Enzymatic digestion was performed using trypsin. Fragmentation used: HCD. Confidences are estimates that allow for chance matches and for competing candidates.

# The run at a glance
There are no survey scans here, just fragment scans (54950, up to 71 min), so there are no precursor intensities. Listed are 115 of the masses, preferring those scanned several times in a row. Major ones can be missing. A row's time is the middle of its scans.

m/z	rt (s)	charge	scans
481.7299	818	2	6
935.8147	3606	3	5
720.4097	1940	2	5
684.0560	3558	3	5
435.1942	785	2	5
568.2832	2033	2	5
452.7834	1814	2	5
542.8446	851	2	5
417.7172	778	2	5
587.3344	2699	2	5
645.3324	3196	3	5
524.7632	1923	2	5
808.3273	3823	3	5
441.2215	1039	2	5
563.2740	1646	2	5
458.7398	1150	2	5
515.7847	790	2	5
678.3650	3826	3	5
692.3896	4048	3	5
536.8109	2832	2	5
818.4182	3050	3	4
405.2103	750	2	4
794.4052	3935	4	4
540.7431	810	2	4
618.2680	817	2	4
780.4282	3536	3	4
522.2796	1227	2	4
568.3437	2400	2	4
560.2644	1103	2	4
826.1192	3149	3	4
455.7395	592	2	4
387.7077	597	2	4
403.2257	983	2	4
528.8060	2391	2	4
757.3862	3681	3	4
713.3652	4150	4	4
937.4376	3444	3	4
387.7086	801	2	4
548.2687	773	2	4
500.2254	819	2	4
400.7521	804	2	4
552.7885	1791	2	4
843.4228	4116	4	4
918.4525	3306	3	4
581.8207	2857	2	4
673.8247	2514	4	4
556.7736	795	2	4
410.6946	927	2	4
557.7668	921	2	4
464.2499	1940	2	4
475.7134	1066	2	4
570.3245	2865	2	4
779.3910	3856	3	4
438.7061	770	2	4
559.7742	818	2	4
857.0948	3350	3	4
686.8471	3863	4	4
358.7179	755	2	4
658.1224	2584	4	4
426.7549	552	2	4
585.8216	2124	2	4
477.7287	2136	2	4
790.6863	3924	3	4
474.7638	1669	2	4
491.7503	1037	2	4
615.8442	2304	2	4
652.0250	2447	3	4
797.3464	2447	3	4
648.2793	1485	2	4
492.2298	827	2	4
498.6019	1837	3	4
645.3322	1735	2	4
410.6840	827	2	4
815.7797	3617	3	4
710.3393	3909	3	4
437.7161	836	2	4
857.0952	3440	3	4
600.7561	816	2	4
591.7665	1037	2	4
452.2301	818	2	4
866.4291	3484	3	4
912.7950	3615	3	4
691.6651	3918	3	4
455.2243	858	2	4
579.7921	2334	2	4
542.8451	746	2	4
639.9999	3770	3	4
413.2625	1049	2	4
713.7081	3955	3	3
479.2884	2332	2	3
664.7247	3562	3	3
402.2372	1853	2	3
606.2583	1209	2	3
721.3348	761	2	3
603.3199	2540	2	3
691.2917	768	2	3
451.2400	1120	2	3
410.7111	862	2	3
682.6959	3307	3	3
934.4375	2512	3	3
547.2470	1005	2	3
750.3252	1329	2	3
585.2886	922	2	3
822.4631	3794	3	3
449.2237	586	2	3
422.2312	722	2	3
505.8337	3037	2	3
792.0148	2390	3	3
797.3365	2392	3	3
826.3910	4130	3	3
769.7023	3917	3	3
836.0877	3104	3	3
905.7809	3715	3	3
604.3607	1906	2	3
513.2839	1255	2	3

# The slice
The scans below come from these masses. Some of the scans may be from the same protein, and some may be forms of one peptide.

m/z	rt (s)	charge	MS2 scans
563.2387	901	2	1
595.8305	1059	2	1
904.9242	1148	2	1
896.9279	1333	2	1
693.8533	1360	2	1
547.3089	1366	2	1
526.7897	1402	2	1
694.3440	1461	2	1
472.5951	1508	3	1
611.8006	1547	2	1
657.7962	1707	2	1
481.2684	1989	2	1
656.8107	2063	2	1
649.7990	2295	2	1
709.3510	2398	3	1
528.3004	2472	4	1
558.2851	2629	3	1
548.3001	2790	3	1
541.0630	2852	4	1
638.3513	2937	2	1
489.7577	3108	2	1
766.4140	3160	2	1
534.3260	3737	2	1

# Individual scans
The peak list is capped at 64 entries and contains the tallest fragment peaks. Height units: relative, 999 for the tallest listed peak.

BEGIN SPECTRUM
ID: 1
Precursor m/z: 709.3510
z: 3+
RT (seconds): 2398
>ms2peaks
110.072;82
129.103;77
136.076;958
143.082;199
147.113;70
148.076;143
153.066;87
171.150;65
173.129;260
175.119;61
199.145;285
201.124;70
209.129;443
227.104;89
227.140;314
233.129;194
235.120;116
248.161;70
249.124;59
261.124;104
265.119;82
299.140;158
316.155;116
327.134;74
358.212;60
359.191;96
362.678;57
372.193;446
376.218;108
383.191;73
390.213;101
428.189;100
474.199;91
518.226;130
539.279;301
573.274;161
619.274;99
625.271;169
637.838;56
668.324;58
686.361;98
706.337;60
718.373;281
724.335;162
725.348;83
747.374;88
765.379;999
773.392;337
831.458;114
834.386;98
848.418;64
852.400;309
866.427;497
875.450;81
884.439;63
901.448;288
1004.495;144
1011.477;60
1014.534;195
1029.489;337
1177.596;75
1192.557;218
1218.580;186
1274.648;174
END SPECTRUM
Possible identities:
1) HPADFGVQPYLQSLSSHSR: 99%
Explained peaks: imm Y 136.076, y7 773.392, b8 852.400, y8 901.448, y9 1014.534, y11 1274.648, b6 625.271, b7 724.335, y5 573.274, b2 235.120, y6 686.361, b8-H2O 834.386, imm H 110.072, y10 1177.596, y1 175.119, b7-H2O 706.337, b12-H2O(2+) 668.324, b7(2+) 362.678, y11(2+) 637.838

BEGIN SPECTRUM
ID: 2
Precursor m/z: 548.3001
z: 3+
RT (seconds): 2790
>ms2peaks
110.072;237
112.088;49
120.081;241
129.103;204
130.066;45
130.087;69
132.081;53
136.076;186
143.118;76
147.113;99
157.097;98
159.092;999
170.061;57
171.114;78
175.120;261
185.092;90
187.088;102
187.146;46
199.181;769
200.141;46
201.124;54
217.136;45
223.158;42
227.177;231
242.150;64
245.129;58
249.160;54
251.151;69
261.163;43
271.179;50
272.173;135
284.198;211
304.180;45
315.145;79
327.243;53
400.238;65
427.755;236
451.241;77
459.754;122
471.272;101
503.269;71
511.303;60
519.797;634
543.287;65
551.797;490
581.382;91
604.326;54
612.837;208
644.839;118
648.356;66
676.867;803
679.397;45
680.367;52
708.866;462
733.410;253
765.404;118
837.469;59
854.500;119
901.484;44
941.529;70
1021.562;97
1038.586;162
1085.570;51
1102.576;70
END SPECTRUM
Possible identities:
1) ILGAWPSPYVMRPR: 99%
Explained peaks: imm W 159.092, a2 199.181, y9(2+) 551.797, y12(2+) 708.866, y1 175.120, b2 227.177, b3 284.198, imm Y 136.076, y2 272.173, y7(2+) 459.754, y13(2+) 765.404, y10(2+) 644.839, internal-PS-CO 157.097, internal-PS 185.092, internal-GAW 315.145, internal-LG 171.114, y7-NH3(2+) 451.241, internal-LG-CO 143.118, y8(2+) 503.269, y9 1102.576, y9-NH3(2+) 543.287, internal-LGA 242.150, imm R-NH3 112.088

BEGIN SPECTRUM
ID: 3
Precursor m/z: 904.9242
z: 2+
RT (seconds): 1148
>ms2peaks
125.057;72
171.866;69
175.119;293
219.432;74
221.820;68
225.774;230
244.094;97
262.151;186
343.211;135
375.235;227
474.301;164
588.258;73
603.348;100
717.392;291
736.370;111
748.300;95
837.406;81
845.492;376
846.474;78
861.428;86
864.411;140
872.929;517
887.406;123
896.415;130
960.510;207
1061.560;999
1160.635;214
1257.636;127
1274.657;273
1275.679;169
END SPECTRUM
Possible identities:
1) GSENM[+15.9949]NVTDKNEVISR: 99%
Explained peaks: y9 1061.560, precursor-CH4SO(2+) 872.929, y7 845.492, y1 175.119, y6 717.392, y11 1274.657, y3 375.235, y10 1160.635, y8 960.510, y2 262.151, y4 474.301, precursor-NH3(2+) 896.415, y11-NH3 1257.636, y5 603.348, internal-EN 244.094, b7 748.300

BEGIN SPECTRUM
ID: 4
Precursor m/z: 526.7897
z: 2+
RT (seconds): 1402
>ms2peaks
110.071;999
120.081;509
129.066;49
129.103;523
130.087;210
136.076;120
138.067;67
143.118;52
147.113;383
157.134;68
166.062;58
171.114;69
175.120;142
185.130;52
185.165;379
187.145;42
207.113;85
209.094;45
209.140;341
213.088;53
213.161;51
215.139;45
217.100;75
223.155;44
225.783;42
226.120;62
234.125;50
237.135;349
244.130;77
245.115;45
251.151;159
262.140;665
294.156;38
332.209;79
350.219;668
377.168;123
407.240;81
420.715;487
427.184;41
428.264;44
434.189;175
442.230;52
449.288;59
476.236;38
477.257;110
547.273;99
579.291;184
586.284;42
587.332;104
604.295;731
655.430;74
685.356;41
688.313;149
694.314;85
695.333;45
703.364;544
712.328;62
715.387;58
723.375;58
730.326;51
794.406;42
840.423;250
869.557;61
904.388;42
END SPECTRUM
Possible identities:
1) VLHVGLGDDK: 99%
Explained peaks: imm H 110.071, y6 604.295, b3 350.219, y2 262.140, y7 703.364, y1-H2O 129.103, y8(2+) 420.715, y1 147.113, a2 185.165, internal-HV 237.135, internal-HV-CO 209.140, y8 840.423, y1-NH3 130.087, y4 434.189, internal-LH 251.151, y3 377.168, y9(2+) 477.257, y5 547.273, internal-LHVG 407.240, b3-H2O 332.209, y2-H2O 244.130, internal-GL 171.114, b4 449.288, internal-GL-CO 143.118, b2 213.161, y2-NH3 245.115, internal-LH-CO 223.155, y6-H2O 586.284, y7-H2O 685.356, internal-HVG 294.156

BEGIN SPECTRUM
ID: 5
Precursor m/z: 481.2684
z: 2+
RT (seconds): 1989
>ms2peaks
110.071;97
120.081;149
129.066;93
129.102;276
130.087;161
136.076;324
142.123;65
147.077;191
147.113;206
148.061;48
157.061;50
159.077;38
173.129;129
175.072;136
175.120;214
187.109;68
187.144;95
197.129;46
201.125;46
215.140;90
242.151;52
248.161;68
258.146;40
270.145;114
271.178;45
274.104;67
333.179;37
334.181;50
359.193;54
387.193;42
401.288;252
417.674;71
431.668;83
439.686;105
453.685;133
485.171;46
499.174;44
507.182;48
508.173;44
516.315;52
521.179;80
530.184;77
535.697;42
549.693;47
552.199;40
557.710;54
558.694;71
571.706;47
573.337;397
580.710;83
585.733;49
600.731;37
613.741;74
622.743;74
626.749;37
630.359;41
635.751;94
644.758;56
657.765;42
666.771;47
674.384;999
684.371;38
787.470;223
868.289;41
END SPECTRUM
Possible identities:
1) SSITGDLIR: 99%
Explained peaks: y6 674.384, y5 573.337, y3 401.288, y7 787.470, y1 175.120, a2 147.077, b2 175.072, b3-H2O 270.145, internal-TGD 274.104, internal-SITG 359.193, y4 516.315, b2-H2O 157.061, y2-NH3 271.178

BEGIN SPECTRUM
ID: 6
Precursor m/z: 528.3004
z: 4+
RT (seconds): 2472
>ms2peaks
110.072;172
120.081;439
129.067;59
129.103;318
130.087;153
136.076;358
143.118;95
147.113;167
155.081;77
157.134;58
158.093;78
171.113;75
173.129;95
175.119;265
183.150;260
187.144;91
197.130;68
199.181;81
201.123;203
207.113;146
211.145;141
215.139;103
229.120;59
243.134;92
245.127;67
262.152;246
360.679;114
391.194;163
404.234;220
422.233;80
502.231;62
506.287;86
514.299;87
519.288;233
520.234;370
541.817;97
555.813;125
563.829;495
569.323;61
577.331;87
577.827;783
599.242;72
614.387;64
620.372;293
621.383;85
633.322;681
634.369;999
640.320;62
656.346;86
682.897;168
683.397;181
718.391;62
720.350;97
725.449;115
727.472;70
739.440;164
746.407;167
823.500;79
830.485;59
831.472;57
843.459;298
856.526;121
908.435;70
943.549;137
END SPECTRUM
Possible identities:
1) GRKPRPDFTVLPIIEESR: 99%
Explained peaks: b11(2+) 634.369, b10(2+) 577.827, y5 633.322, imm F 120.081, y4 520.234, y7 843.459, y1 175.119, internal-LP-CO 183.150, y2 262.152, b9-H2O(2+) 519.288, b7(2+) 404.234, internal-TV 201.123, b12(2+) iso1 683.397, b12(2+) 682.897, y6 746.407, b13(2+) 739.440, y3 391.194, internal-LP 211.145, internal-IE-CO 215.139, internal-TV-CO 173.129, internal-IE 243.134, y7(2+) 422.233, y1-NH3 158.093, y2-NH3 245.127, y4-H2O 502.231

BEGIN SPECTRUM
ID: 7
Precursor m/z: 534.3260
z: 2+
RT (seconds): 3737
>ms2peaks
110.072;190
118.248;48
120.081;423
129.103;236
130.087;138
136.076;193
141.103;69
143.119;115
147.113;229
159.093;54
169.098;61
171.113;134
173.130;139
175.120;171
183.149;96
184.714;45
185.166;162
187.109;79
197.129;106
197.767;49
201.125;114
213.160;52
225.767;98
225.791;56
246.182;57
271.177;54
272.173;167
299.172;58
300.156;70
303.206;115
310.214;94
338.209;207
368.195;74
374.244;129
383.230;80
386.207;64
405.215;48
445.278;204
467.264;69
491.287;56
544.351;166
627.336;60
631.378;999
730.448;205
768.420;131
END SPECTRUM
Possible identities:
1) [-17.0265]-QLLVSVAAGVK: 99%
Explained peaks: y7 631.378, y1-H2O 129.103, y1 147.113, b3 338.209, y8 730.448, y5 445.278, y6 544.351, internal-LV-CO 185.166, y1-NH3 130.087, internal-VA 171.113, y4 374.244, internal-VA-CO 143.119, y3 303.206, a2 197.129, a3 310.214, internal-VS 187.109, internal-VS-H2O 169.098, internal-VAAG 299.172, y2 246.182, internal-LV 213.160

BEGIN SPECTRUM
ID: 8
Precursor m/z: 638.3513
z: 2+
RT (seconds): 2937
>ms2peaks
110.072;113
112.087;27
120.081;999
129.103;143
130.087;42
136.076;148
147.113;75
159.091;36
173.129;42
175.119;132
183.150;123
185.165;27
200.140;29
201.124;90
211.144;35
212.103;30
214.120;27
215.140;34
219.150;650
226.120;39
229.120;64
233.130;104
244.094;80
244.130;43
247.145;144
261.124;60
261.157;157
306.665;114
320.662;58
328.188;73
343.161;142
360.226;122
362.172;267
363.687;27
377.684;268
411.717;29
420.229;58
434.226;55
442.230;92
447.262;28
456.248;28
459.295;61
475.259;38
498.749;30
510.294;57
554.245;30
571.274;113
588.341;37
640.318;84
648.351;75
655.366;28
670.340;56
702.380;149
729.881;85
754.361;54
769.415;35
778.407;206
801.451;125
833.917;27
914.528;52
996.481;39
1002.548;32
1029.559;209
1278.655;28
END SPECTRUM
Possible identities:
1) FVDLVNEVVNK: 99%
Explained peaks: imm F 120.081, a2 219.150, b3 362.172, y9 1029.559, y2 261.157, y6 702.380, b2 247.145, y1-H2O 129.103, internal-VNE 343.161, y7 801.451, y3 360.226, internal-DLVN 442.230, internal-DL-CO 201.124, internal-NE 244.094, y1 147.113, internal-VDL 328.188, internal-DL 229.120, y4 459.295, y8 914.528, y2-NH3 244.130, y1-NH3 130.087, b4 475.259, y5 588.341, internal-LVNE 456.248, a4 447.262, internal-VN 214.120

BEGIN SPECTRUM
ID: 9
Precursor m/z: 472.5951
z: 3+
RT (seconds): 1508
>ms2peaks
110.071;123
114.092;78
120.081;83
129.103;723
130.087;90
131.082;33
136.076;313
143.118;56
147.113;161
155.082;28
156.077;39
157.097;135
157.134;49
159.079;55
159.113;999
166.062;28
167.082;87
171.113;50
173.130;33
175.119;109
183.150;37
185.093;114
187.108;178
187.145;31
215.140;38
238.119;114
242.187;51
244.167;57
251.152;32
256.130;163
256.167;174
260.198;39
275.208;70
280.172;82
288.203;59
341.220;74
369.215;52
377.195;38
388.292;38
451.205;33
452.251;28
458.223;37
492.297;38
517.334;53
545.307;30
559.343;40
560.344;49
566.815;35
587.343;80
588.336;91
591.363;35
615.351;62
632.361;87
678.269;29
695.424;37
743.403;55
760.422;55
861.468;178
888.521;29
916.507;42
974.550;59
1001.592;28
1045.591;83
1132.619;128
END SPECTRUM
Possible identities:
1) SVPSALTQDELKK: 99%
Explained peaks: a2 159.113, y1-H2O 129.103, y7 861.468, b2 187.108, a3 256.167, internal-PSA 256.130, y1 147.113, internal-PS-CO 157.097, y10 1132.619, internal-PS 185.093, internal-PSA-H2O 238.119, y1-NH3 130.087, y5 632.361, internal-PS-H2O 167.082, y9 1045.591, y2 275.208, y8 974.550, y6 760.422, y4 517.334, internal-PSAL 369.215, internal-LK 242.187, y3 388.292, internal-LT 215.140, internal-LTQD 458.223, y10(2+) 566.815, internal-LT-CO 187.145

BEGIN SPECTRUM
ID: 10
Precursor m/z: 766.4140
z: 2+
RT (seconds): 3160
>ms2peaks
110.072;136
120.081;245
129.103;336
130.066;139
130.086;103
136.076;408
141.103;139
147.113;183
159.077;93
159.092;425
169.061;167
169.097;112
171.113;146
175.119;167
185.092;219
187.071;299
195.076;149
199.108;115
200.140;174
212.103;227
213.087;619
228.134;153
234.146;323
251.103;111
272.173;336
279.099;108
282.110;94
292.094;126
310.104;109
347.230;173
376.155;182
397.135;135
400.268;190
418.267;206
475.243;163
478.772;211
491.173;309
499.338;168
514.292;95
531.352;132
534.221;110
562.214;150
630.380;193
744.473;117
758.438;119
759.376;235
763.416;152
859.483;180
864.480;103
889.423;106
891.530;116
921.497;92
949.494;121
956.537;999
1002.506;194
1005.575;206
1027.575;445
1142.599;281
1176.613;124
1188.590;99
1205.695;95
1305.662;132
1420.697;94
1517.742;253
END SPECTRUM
Possible identities:
1) NPDSINFNVIAISK: 90%
Explained peaks: y1-H2O 129.103, y2 234.146, imm F 120.081, b2 212.103, y4 418.267, y9 1005.575, y1 147.113, y3 347.230, b2-NH3 195.076, b4-NH3 397.135, y5 531.352, y8 891.530, b3-NH3 310.104, y1-NH3 130.086, y11 1205.695
Probably co-isolated: EGAPTAVSHGLWLNIPDYDAPTQMVKPR (4+), giving y1 175.119, b2 187.071, y2 272.173, y3 400.268, y4 499.338, y5 630.380, y6 758.438, y7 859.483, y8 956.537, y9 1027.575, y10 1142.599, y11 1305.662, y12 1420.697, y13 1517.742

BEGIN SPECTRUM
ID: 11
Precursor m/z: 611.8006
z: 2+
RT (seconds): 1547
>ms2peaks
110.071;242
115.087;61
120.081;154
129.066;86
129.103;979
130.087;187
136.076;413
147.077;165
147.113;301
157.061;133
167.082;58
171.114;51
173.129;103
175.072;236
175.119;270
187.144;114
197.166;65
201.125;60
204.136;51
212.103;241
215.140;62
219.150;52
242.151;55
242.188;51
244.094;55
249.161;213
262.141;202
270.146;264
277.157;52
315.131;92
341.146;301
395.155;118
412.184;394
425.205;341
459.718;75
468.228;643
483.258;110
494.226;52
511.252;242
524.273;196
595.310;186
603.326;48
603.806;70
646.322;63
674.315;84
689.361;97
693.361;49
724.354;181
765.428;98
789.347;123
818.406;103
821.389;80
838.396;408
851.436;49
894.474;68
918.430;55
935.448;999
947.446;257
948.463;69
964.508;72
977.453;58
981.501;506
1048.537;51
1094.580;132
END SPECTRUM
Possible identities:
1) SSLPNEAVYDK: 99%
Explained peaks: y8 935.448, y1-H2O 129.103, y8(2+) 468.228, imm Y 136.076, y7 838.396, internal-PNEA 412.184, y3 425.205, internal-PNE 341.146, y1 147.113, b3-H2O 270.146, internal-PNEAV 511.252, internal-PN 212.103, b2 175.072, y2 262.141, y4 524.273, y1-NH3 130.087, y5 595.310, y6 724.354, a2 147.077, b2-H2O 157.061, internal-SL-CO 173.129, internal-NEA 315.131, internal-PNEAVY 674.315, y8-NH3(2+) 459.718, internal-SL 201.125, y8-NH3 918.430, internal-NE 244.094, internal-AV 171.114, y9 1048.537

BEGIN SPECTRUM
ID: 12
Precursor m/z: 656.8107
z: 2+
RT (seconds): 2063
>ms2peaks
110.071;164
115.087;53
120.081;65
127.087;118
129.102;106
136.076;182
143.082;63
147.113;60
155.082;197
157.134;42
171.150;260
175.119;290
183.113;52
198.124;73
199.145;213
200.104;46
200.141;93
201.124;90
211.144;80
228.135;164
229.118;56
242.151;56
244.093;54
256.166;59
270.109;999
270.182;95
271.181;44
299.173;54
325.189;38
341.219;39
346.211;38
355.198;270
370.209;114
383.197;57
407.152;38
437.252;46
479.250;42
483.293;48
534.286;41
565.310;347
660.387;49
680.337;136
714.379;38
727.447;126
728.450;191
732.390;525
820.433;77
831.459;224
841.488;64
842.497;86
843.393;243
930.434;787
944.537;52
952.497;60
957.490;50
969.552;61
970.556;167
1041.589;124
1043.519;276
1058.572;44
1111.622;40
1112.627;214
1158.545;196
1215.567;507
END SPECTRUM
Possible identities:
1) PGDISYDQYVR: 99%
Explained peaks: b3 270.109, y7 930.434, y10 1215.567, y4 565.310, y1 175.119, y8 1043.519, a4 355.198, y6 843.393, b2 155.082, y9 1158.545, imm Y 136.076, y5 680.337, a2 127.087, internal-IS 201.124, b4 383.197, internal-DI 229.118, internal-DQ 244.093, internal-IS-H2O 183.113, y3 437.252

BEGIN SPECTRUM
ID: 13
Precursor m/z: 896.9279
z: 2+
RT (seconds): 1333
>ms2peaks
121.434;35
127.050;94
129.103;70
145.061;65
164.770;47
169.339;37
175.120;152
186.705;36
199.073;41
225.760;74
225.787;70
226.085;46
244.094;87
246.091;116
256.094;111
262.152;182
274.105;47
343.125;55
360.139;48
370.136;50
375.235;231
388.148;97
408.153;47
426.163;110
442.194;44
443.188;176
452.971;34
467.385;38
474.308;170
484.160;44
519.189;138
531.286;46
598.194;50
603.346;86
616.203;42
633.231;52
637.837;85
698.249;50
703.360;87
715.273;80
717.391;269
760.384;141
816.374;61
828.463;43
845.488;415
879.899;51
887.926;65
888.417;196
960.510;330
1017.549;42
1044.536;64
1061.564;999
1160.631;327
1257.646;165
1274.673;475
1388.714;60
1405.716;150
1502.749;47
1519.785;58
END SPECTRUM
Against scan 3, this peptide measures about 15.99 Da lighter. Recurring here: that scan's y4, y5, y6, y7, y8, y9, y10 and y11.
Possible identities:
1) GSENMNVTDKNEVISR: 99%
Explained peaks: y9 1061.564, y11 1274.673, y7 845.488, y8 960.510, y10 1160.631, y6 717.391, y3 375.235, precursor-NH3(2+) 888.417, y2 262.152, y4 474.308, y11-NH3 1257.646, y1 175.120, y12 1405.716, y13(2+) 760.384, b5 519.189, internal-NM 246.091, b3-H2O 256.094, b4 388.148, b2-H2O 127.050, y12(2+) 703.360, internal-EN 244.094, y5 603.346, y11(2+) 637.837, b7-NH3 715.273, precursor-H2O(2+) 887.926, b2 145.061, y9-NH3 1044.536, b6 633.231, b4-H2O 370.136, b3 274.105, internal-EN-H2O 226.085, y9(2+) 531.286, y7-NH3 828.463, b6-NH3 616.203

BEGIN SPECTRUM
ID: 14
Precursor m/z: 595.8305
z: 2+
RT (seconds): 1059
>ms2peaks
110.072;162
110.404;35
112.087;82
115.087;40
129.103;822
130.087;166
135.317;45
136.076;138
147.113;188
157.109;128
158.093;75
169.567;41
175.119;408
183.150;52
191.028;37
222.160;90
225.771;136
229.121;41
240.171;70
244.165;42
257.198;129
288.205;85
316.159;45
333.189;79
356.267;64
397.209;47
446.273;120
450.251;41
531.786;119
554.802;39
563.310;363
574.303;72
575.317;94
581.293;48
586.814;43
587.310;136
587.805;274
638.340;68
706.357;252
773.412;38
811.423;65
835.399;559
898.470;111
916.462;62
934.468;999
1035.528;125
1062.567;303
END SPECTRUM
Possible identities:
1) KKVEMELGTR: 99%
Explained peaks: y8 934.468, y7 835.399, y1 175.119, y9 1062.567, y6 706.357, b2 257.198, y1-H2O 157.109, y4 446.273, y9(2+) 531.786, b8-NH3 898.470, y5 575.317, imm R-NH3 112.087, y3 333.189, y1-NH3 158.093, b2-NH3 240.171, b3 356.267, y8-H2O 916.462, y3-NH3 316.159, internal-VE 229.121

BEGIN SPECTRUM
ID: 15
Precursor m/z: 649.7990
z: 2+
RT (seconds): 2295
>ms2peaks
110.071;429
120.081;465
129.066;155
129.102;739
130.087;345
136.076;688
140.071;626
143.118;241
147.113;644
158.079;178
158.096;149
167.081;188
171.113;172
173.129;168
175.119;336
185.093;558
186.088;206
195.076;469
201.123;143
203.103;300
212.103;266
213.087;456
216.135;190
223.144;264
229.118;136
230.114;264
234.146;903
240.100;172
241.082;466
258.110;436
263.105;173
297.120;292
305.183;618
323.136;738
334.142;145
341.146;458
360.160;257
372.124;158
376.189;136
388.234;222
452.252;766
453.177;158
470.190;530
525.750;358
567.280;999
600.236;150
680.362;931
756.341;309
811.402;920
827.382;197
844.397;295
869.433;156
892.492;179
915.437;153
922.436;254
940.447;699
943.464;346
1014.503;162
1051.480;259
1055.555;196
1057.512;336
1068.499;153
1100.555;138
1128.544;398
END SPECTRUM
Possible identities:
1) ETQEMLDFASK: 99%
Explained peaks: y5 567.280, y6 680.362, y7 811.402, y2 234.146, y4 452.252, y1-H2O 129.102, y8 940.447, y1 147.113, y3 305.183, b4-H2O 470.190, imm F 120.081, b3-H2O 341.146, b2-H2O 213.087, internal-QE 258.110, y9-H2O(2+) 525.750, y1-NH3 130.087, a2 203.103, internal-TQ-H2O 212.103, internal-TQ 230.114, y9-NH3 1051.480, internal-MLD 360.160, y8-H2O 922.436, y2-H2O 216.135, internal-DF 263.105, internal-QE-H2O 240.100, y9 1068.499, internal-DFA 334.142, internal-LD-CO 201.123, internal-LDF 376.189, internal-LD 229.118

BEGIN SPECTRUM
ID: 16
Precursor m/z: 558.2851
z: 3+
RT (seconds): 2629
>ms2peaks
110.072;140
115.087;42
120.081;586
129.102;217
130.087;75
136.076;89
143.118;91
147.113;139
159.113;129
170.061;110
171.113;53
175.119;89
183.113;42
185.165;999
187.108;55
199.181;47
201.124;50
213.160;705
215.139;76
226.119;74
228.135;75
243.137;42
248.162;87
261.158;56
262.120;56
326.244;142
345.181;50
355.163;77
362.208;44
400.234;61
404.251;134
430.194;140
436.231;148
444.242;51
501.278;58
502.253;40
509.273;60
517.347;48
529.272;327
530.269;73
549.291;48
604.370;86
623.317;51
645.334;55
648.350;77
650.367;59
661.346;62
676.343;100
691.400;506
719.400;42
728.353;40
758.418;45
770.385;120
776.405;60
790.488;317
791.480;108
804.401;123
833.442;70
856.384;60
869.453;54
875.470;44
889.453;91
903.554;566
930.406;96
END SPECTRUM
Possible identities:
1) RGSVEFQVFNFTNK: 99%
Explained peaks: imm F 120.081, b5 529.272, y1-H2O 129.102, y1 147.113, b7 804.401, y6 770.385, b6 676.343, a6 648.350, y1-NH3 130.087, b4 400.234, y4 509.273, a7 776.405, a5 501.278, y2 261.158, y7 869.453, y5 623.317, y3-NH3 345.181, y3 362.208
Probably co-isolated: LVLVSSIGVTK (2+), giving b2 213.160, y2 248.162, b3 326.244, y4 404.251, y6 604.370, y7 691.400, y9 903.554

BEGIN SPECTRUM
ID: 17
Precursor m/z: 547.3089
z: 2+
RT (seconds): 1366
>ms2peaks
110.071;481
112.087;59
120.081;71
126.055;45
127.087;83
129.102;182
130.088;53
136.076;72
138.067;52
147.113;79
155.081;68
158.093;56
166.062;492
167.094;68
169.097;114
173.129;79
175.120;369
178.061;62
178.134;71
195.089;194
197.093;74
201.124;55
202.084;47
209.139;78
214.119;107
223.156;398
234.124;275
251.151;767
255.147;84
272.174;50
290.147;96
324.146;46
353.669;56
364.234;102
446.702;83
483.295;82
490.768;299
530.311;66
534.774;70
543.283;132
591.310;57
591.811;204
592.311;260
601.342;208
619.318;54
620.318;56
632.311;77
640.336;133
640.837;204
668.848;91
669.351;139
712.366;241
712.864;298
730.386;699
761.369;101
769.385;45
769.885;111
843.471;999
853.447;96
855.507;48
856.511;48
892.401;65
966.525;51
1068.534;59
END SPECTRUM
Possible identities:
1) IHIEALQNR: 99%
Explained peaks: y7 843.471, b2 251.151, y6 730.386, imm H 110.071, a2 223.156, y1 175.120, y8(2+) 490.768, y5 601.342, b3 364.234, y4 530.311, imm R-NH3 112.087, y1-NH3 158.093

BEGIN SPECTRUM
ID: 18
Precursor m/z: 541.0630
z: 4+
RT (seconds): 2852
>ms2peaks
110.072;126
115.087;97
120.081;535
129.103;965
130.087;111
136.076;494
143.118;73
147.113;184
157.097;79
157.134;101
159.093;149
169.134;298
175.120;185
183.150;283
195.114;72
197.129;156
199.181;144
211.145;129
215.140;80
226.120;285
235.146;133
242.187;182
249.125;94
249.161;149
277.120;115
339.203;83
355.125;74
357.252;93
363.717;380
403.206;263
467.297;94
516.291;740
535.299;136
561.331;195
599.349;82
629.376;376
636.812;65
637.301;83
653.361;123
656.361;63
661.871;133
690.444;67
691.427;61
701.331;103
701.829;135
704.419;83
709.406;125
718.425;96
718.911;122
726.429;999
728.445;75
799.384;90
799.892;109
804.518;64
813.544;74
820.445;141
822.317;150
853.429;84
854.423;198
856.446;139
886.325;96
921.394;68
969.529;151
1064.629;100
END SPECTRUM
Possible identities:
1) LKLEDGAELKPQIPLLNNR: 99%
Explained peaks: y6 726.429, y4 516.291, y6(2+) 363.717, y5 629.376, b3-H2O(2+) 169.134, y3 403.206, y1 175.120, b2 242.187, b9 969.529, b8 856.446, b12(2+) 661.871, y6-NH3 709.406, b12-NH3(2+) 653.361, y9 1064.629, internal-LKPQ 467.297, internal-PQI 339.203, b6 656.361

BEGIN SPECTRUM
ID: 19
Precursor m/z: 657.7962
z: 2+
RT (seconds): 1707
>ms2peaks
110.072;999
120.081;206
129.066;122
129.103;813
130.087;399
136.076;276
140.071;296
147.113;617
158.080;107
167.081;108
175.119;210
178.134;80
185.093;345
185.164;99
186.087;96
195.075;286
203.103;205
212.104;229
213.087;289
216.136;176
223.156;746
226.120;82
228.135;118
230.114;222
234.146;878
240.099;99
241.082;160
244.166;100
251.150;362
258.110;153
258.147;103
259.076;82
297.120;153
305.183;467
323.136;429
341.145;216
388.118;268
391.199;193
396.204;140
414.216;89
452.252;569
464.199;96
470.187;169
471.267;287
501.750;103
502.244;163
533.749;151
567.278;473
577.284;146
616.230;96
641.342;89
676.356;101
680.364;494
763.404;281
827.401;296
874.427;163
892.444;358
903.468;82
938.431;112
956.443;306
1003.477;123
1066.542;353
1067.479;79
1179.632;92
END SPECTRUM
Compared with scan 15, the neutral mass is about 15.99 Da heavier. Recurring here: scan 15's y1, y2, y3, y4, y5 and y6. Shifted by that mass: that scan's y7 to 827.401, y8 to 956.443.
Possible identities:
1) ETQEM[+15.9949]LDFASK: 99%
Explained peaks: y2 234.146, y1-H2O 129.103, y1 147.113, y4 452.252, y6 680.364, y5 567.278, y3 305.183, y1-NH3 130.087, y8-CH4SO 892.444, y8 956.443, y7 827.401, b2-H2O 213.087, y7-CH4SO 763.404, b3-H2O 341.145, imm F 120.081, a2 203.103, y2-H2O 216.136, b4-H2O 470.187, y9-H2O(2+) 533.749, y8-H2O 938.431, y9-NH3 1067.479

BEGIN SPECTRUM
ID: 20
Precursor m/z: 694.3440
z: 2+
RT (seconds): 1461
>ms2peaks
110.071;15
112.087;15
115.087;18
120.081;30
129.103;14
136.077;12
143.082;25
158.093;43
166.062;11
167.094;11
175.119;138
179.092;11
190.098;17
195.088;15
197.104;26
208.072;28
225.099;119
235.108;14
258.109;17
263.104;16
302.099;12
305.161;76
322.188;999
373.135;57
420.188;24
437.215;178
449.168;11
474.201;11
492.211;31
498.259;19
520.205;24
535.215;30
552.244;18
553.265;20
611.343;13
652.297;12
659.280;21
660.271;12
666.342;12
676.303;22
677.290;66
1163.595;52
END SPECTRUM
Possible identities: no confident match

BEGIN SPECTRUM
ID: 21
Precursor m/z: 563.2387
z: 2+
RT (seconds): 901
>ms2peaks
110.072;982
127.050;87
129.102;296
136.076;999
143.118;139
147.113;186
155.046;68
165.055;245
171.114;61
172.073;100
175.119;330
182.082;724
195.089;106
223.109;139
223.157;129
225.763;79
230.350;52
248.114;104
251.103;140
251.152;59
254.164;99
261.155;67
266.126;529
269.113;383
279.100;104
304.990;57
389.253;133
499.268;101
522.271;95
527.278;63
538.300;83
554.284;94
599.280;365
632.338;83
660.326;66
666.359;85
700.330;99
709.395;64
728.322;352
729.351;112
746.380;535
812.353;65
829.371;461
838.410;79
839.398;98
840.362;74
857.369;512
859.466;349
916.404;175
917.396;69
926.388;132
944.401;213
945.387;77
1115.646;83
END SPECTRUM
Possible identities:
1) RPETDEESY: 99%
Explained peaks: imm Y 136.076, y1 182.082, b7 857.369, a7 829.371, y2 269.113, b5 599.280, b6 728.322, b8 944.401, a8 916.404, y2-H2O 251.103, b8-H2O 926.388, b2 254.164, a6 700.330

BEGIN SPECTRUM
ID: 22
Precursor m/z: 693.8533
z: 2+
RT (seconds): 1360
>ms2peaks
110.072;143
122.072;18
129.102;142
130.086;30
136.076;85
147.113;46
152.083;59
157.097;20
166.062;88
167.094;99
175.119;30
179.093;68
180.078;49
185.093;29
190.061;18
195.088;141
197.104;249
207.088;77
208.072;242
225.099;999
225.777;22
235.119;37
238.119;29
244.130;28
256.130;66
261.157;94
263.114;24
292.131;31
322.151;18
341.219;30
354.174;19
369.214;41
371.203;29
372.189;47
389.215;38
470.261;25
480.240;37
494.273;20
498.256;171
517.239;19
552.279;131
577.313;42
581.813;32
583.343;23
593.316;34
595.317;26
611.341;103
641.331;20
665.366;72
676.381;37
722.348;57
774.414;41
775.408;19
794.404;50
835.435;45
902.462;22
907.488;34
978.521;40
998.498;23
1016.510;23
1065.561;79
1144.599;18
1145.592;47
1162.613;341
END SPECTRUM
Possible identities:
1) SHPSALEIYQNK: 99%
Explained peaks: b2 225.099, y10 1162.613, a2 197.104, internal-PSALE 498.256, imm H 110.072, y1-H2O 129.102, y4 552.279, internal-PSALEI 611.341, y2 261.157, imm Y 136.076, y9 1065.561, b2-H2O 207.088, y5 665.366, internal-PSA 256.130, b7 722.348, y6 794.404, y10-NH3 1145.592, y3-NH3 372.189, y1 147.113, b8 835.435, internal-PSAL 369.214, y8 978.521, y3 389.215, internal-HP 235.119, y7 907.488, y10(2+) 581.813, internal-YQ 292.131, y1-NH3 130.086, internal-PSA-H2O 238.119, y3-H2O 371.203, internal-PS 185.093, y2-NH3 244.130, b9 998.498, y11-H2O(2+) 641.331, internal-PS-CO 157.097, b3 322.151, y10-H2O 1144.599

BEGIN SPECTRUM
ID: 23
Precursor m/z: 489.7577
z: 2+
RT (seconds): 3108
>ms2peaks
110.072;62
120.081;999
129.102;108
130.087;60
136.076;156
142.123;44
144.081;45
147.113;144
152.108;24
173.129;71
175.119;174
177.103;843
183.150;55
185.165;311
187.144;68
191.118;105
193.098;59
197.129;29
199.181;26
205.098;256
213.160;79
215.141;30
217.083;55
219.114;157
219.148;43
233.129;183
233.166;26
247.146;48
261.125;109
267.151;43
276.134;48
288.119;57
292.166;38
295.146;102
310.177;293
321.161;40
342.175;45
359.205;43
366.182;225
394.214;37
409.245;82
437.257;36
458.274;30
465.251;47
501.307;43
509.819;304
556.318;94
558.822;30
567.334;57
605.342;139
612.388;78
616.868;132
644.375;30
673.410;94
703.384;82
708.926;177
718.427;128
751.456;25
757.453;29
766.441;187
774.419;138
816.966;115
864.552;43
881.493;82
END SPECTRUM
Possible identities:
1) GFAFFVYK: 99%
Explained peaks: imm F 120.081, a2 177.103, y2 310.177, b2 205.098, internal-FAF 366.182, internal-FA 219.114, imm Y 136.076, y1 147.113, y6 774.419, y1-H2O 129.102, internal-FA-CO 191.118, internal-FF 295.146, y4 556.318, y3 409.245, y5 703.384, y1-NH3 130.087, internal-FV 247.146, b3 276.134, internal-AFFV 465.251, internal-FV-CO 219.148, internal-FF-CO 267.151, y2-H2O 292.166, internal-FFV 394.214

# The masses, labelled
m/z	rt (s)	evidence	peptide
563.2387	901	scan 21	RPETDEESY
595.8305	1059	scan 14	KKVEMELGTR
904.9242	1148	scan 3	GSENM[+15.9949]NVTDKNEVISR
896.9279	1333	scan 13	GSENMNVTDKNEVISR
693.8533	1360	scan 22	SHPSALEIYQNK
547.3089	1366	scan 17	IHIEALQNR
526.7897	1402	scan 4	VLHVGLGDDK
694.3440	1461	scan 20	not assigned
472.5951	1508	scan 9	SVPSALTQDELKK
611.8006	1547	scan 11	SSLPNEAVYDK
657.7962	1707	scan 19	ETQEM[+15.9949]LDFASK
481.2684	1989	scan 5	SSITGDLIR
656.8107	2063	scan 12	PGDISYDQYVR
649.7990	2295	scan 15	ETQEMLDFASK
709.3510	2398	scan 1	HPADFGVQPYLQSLSSHSR
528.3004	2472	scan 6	GRKPRPDFTVLPIIEESR
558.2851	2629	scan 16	RGSVEFQVFNFTNK
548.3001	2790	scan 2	ILGAWPSPYVMRPR
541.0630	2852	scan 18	LKLEDGAELKPQIPLLNNR
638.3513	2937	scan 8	FVDLVNEVVNK
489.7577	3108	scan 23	GFAFFVYK
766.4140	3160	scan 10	NPDSINFNVIAISK
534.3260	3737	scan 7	[-17.0265]-QLLVSVAAGVK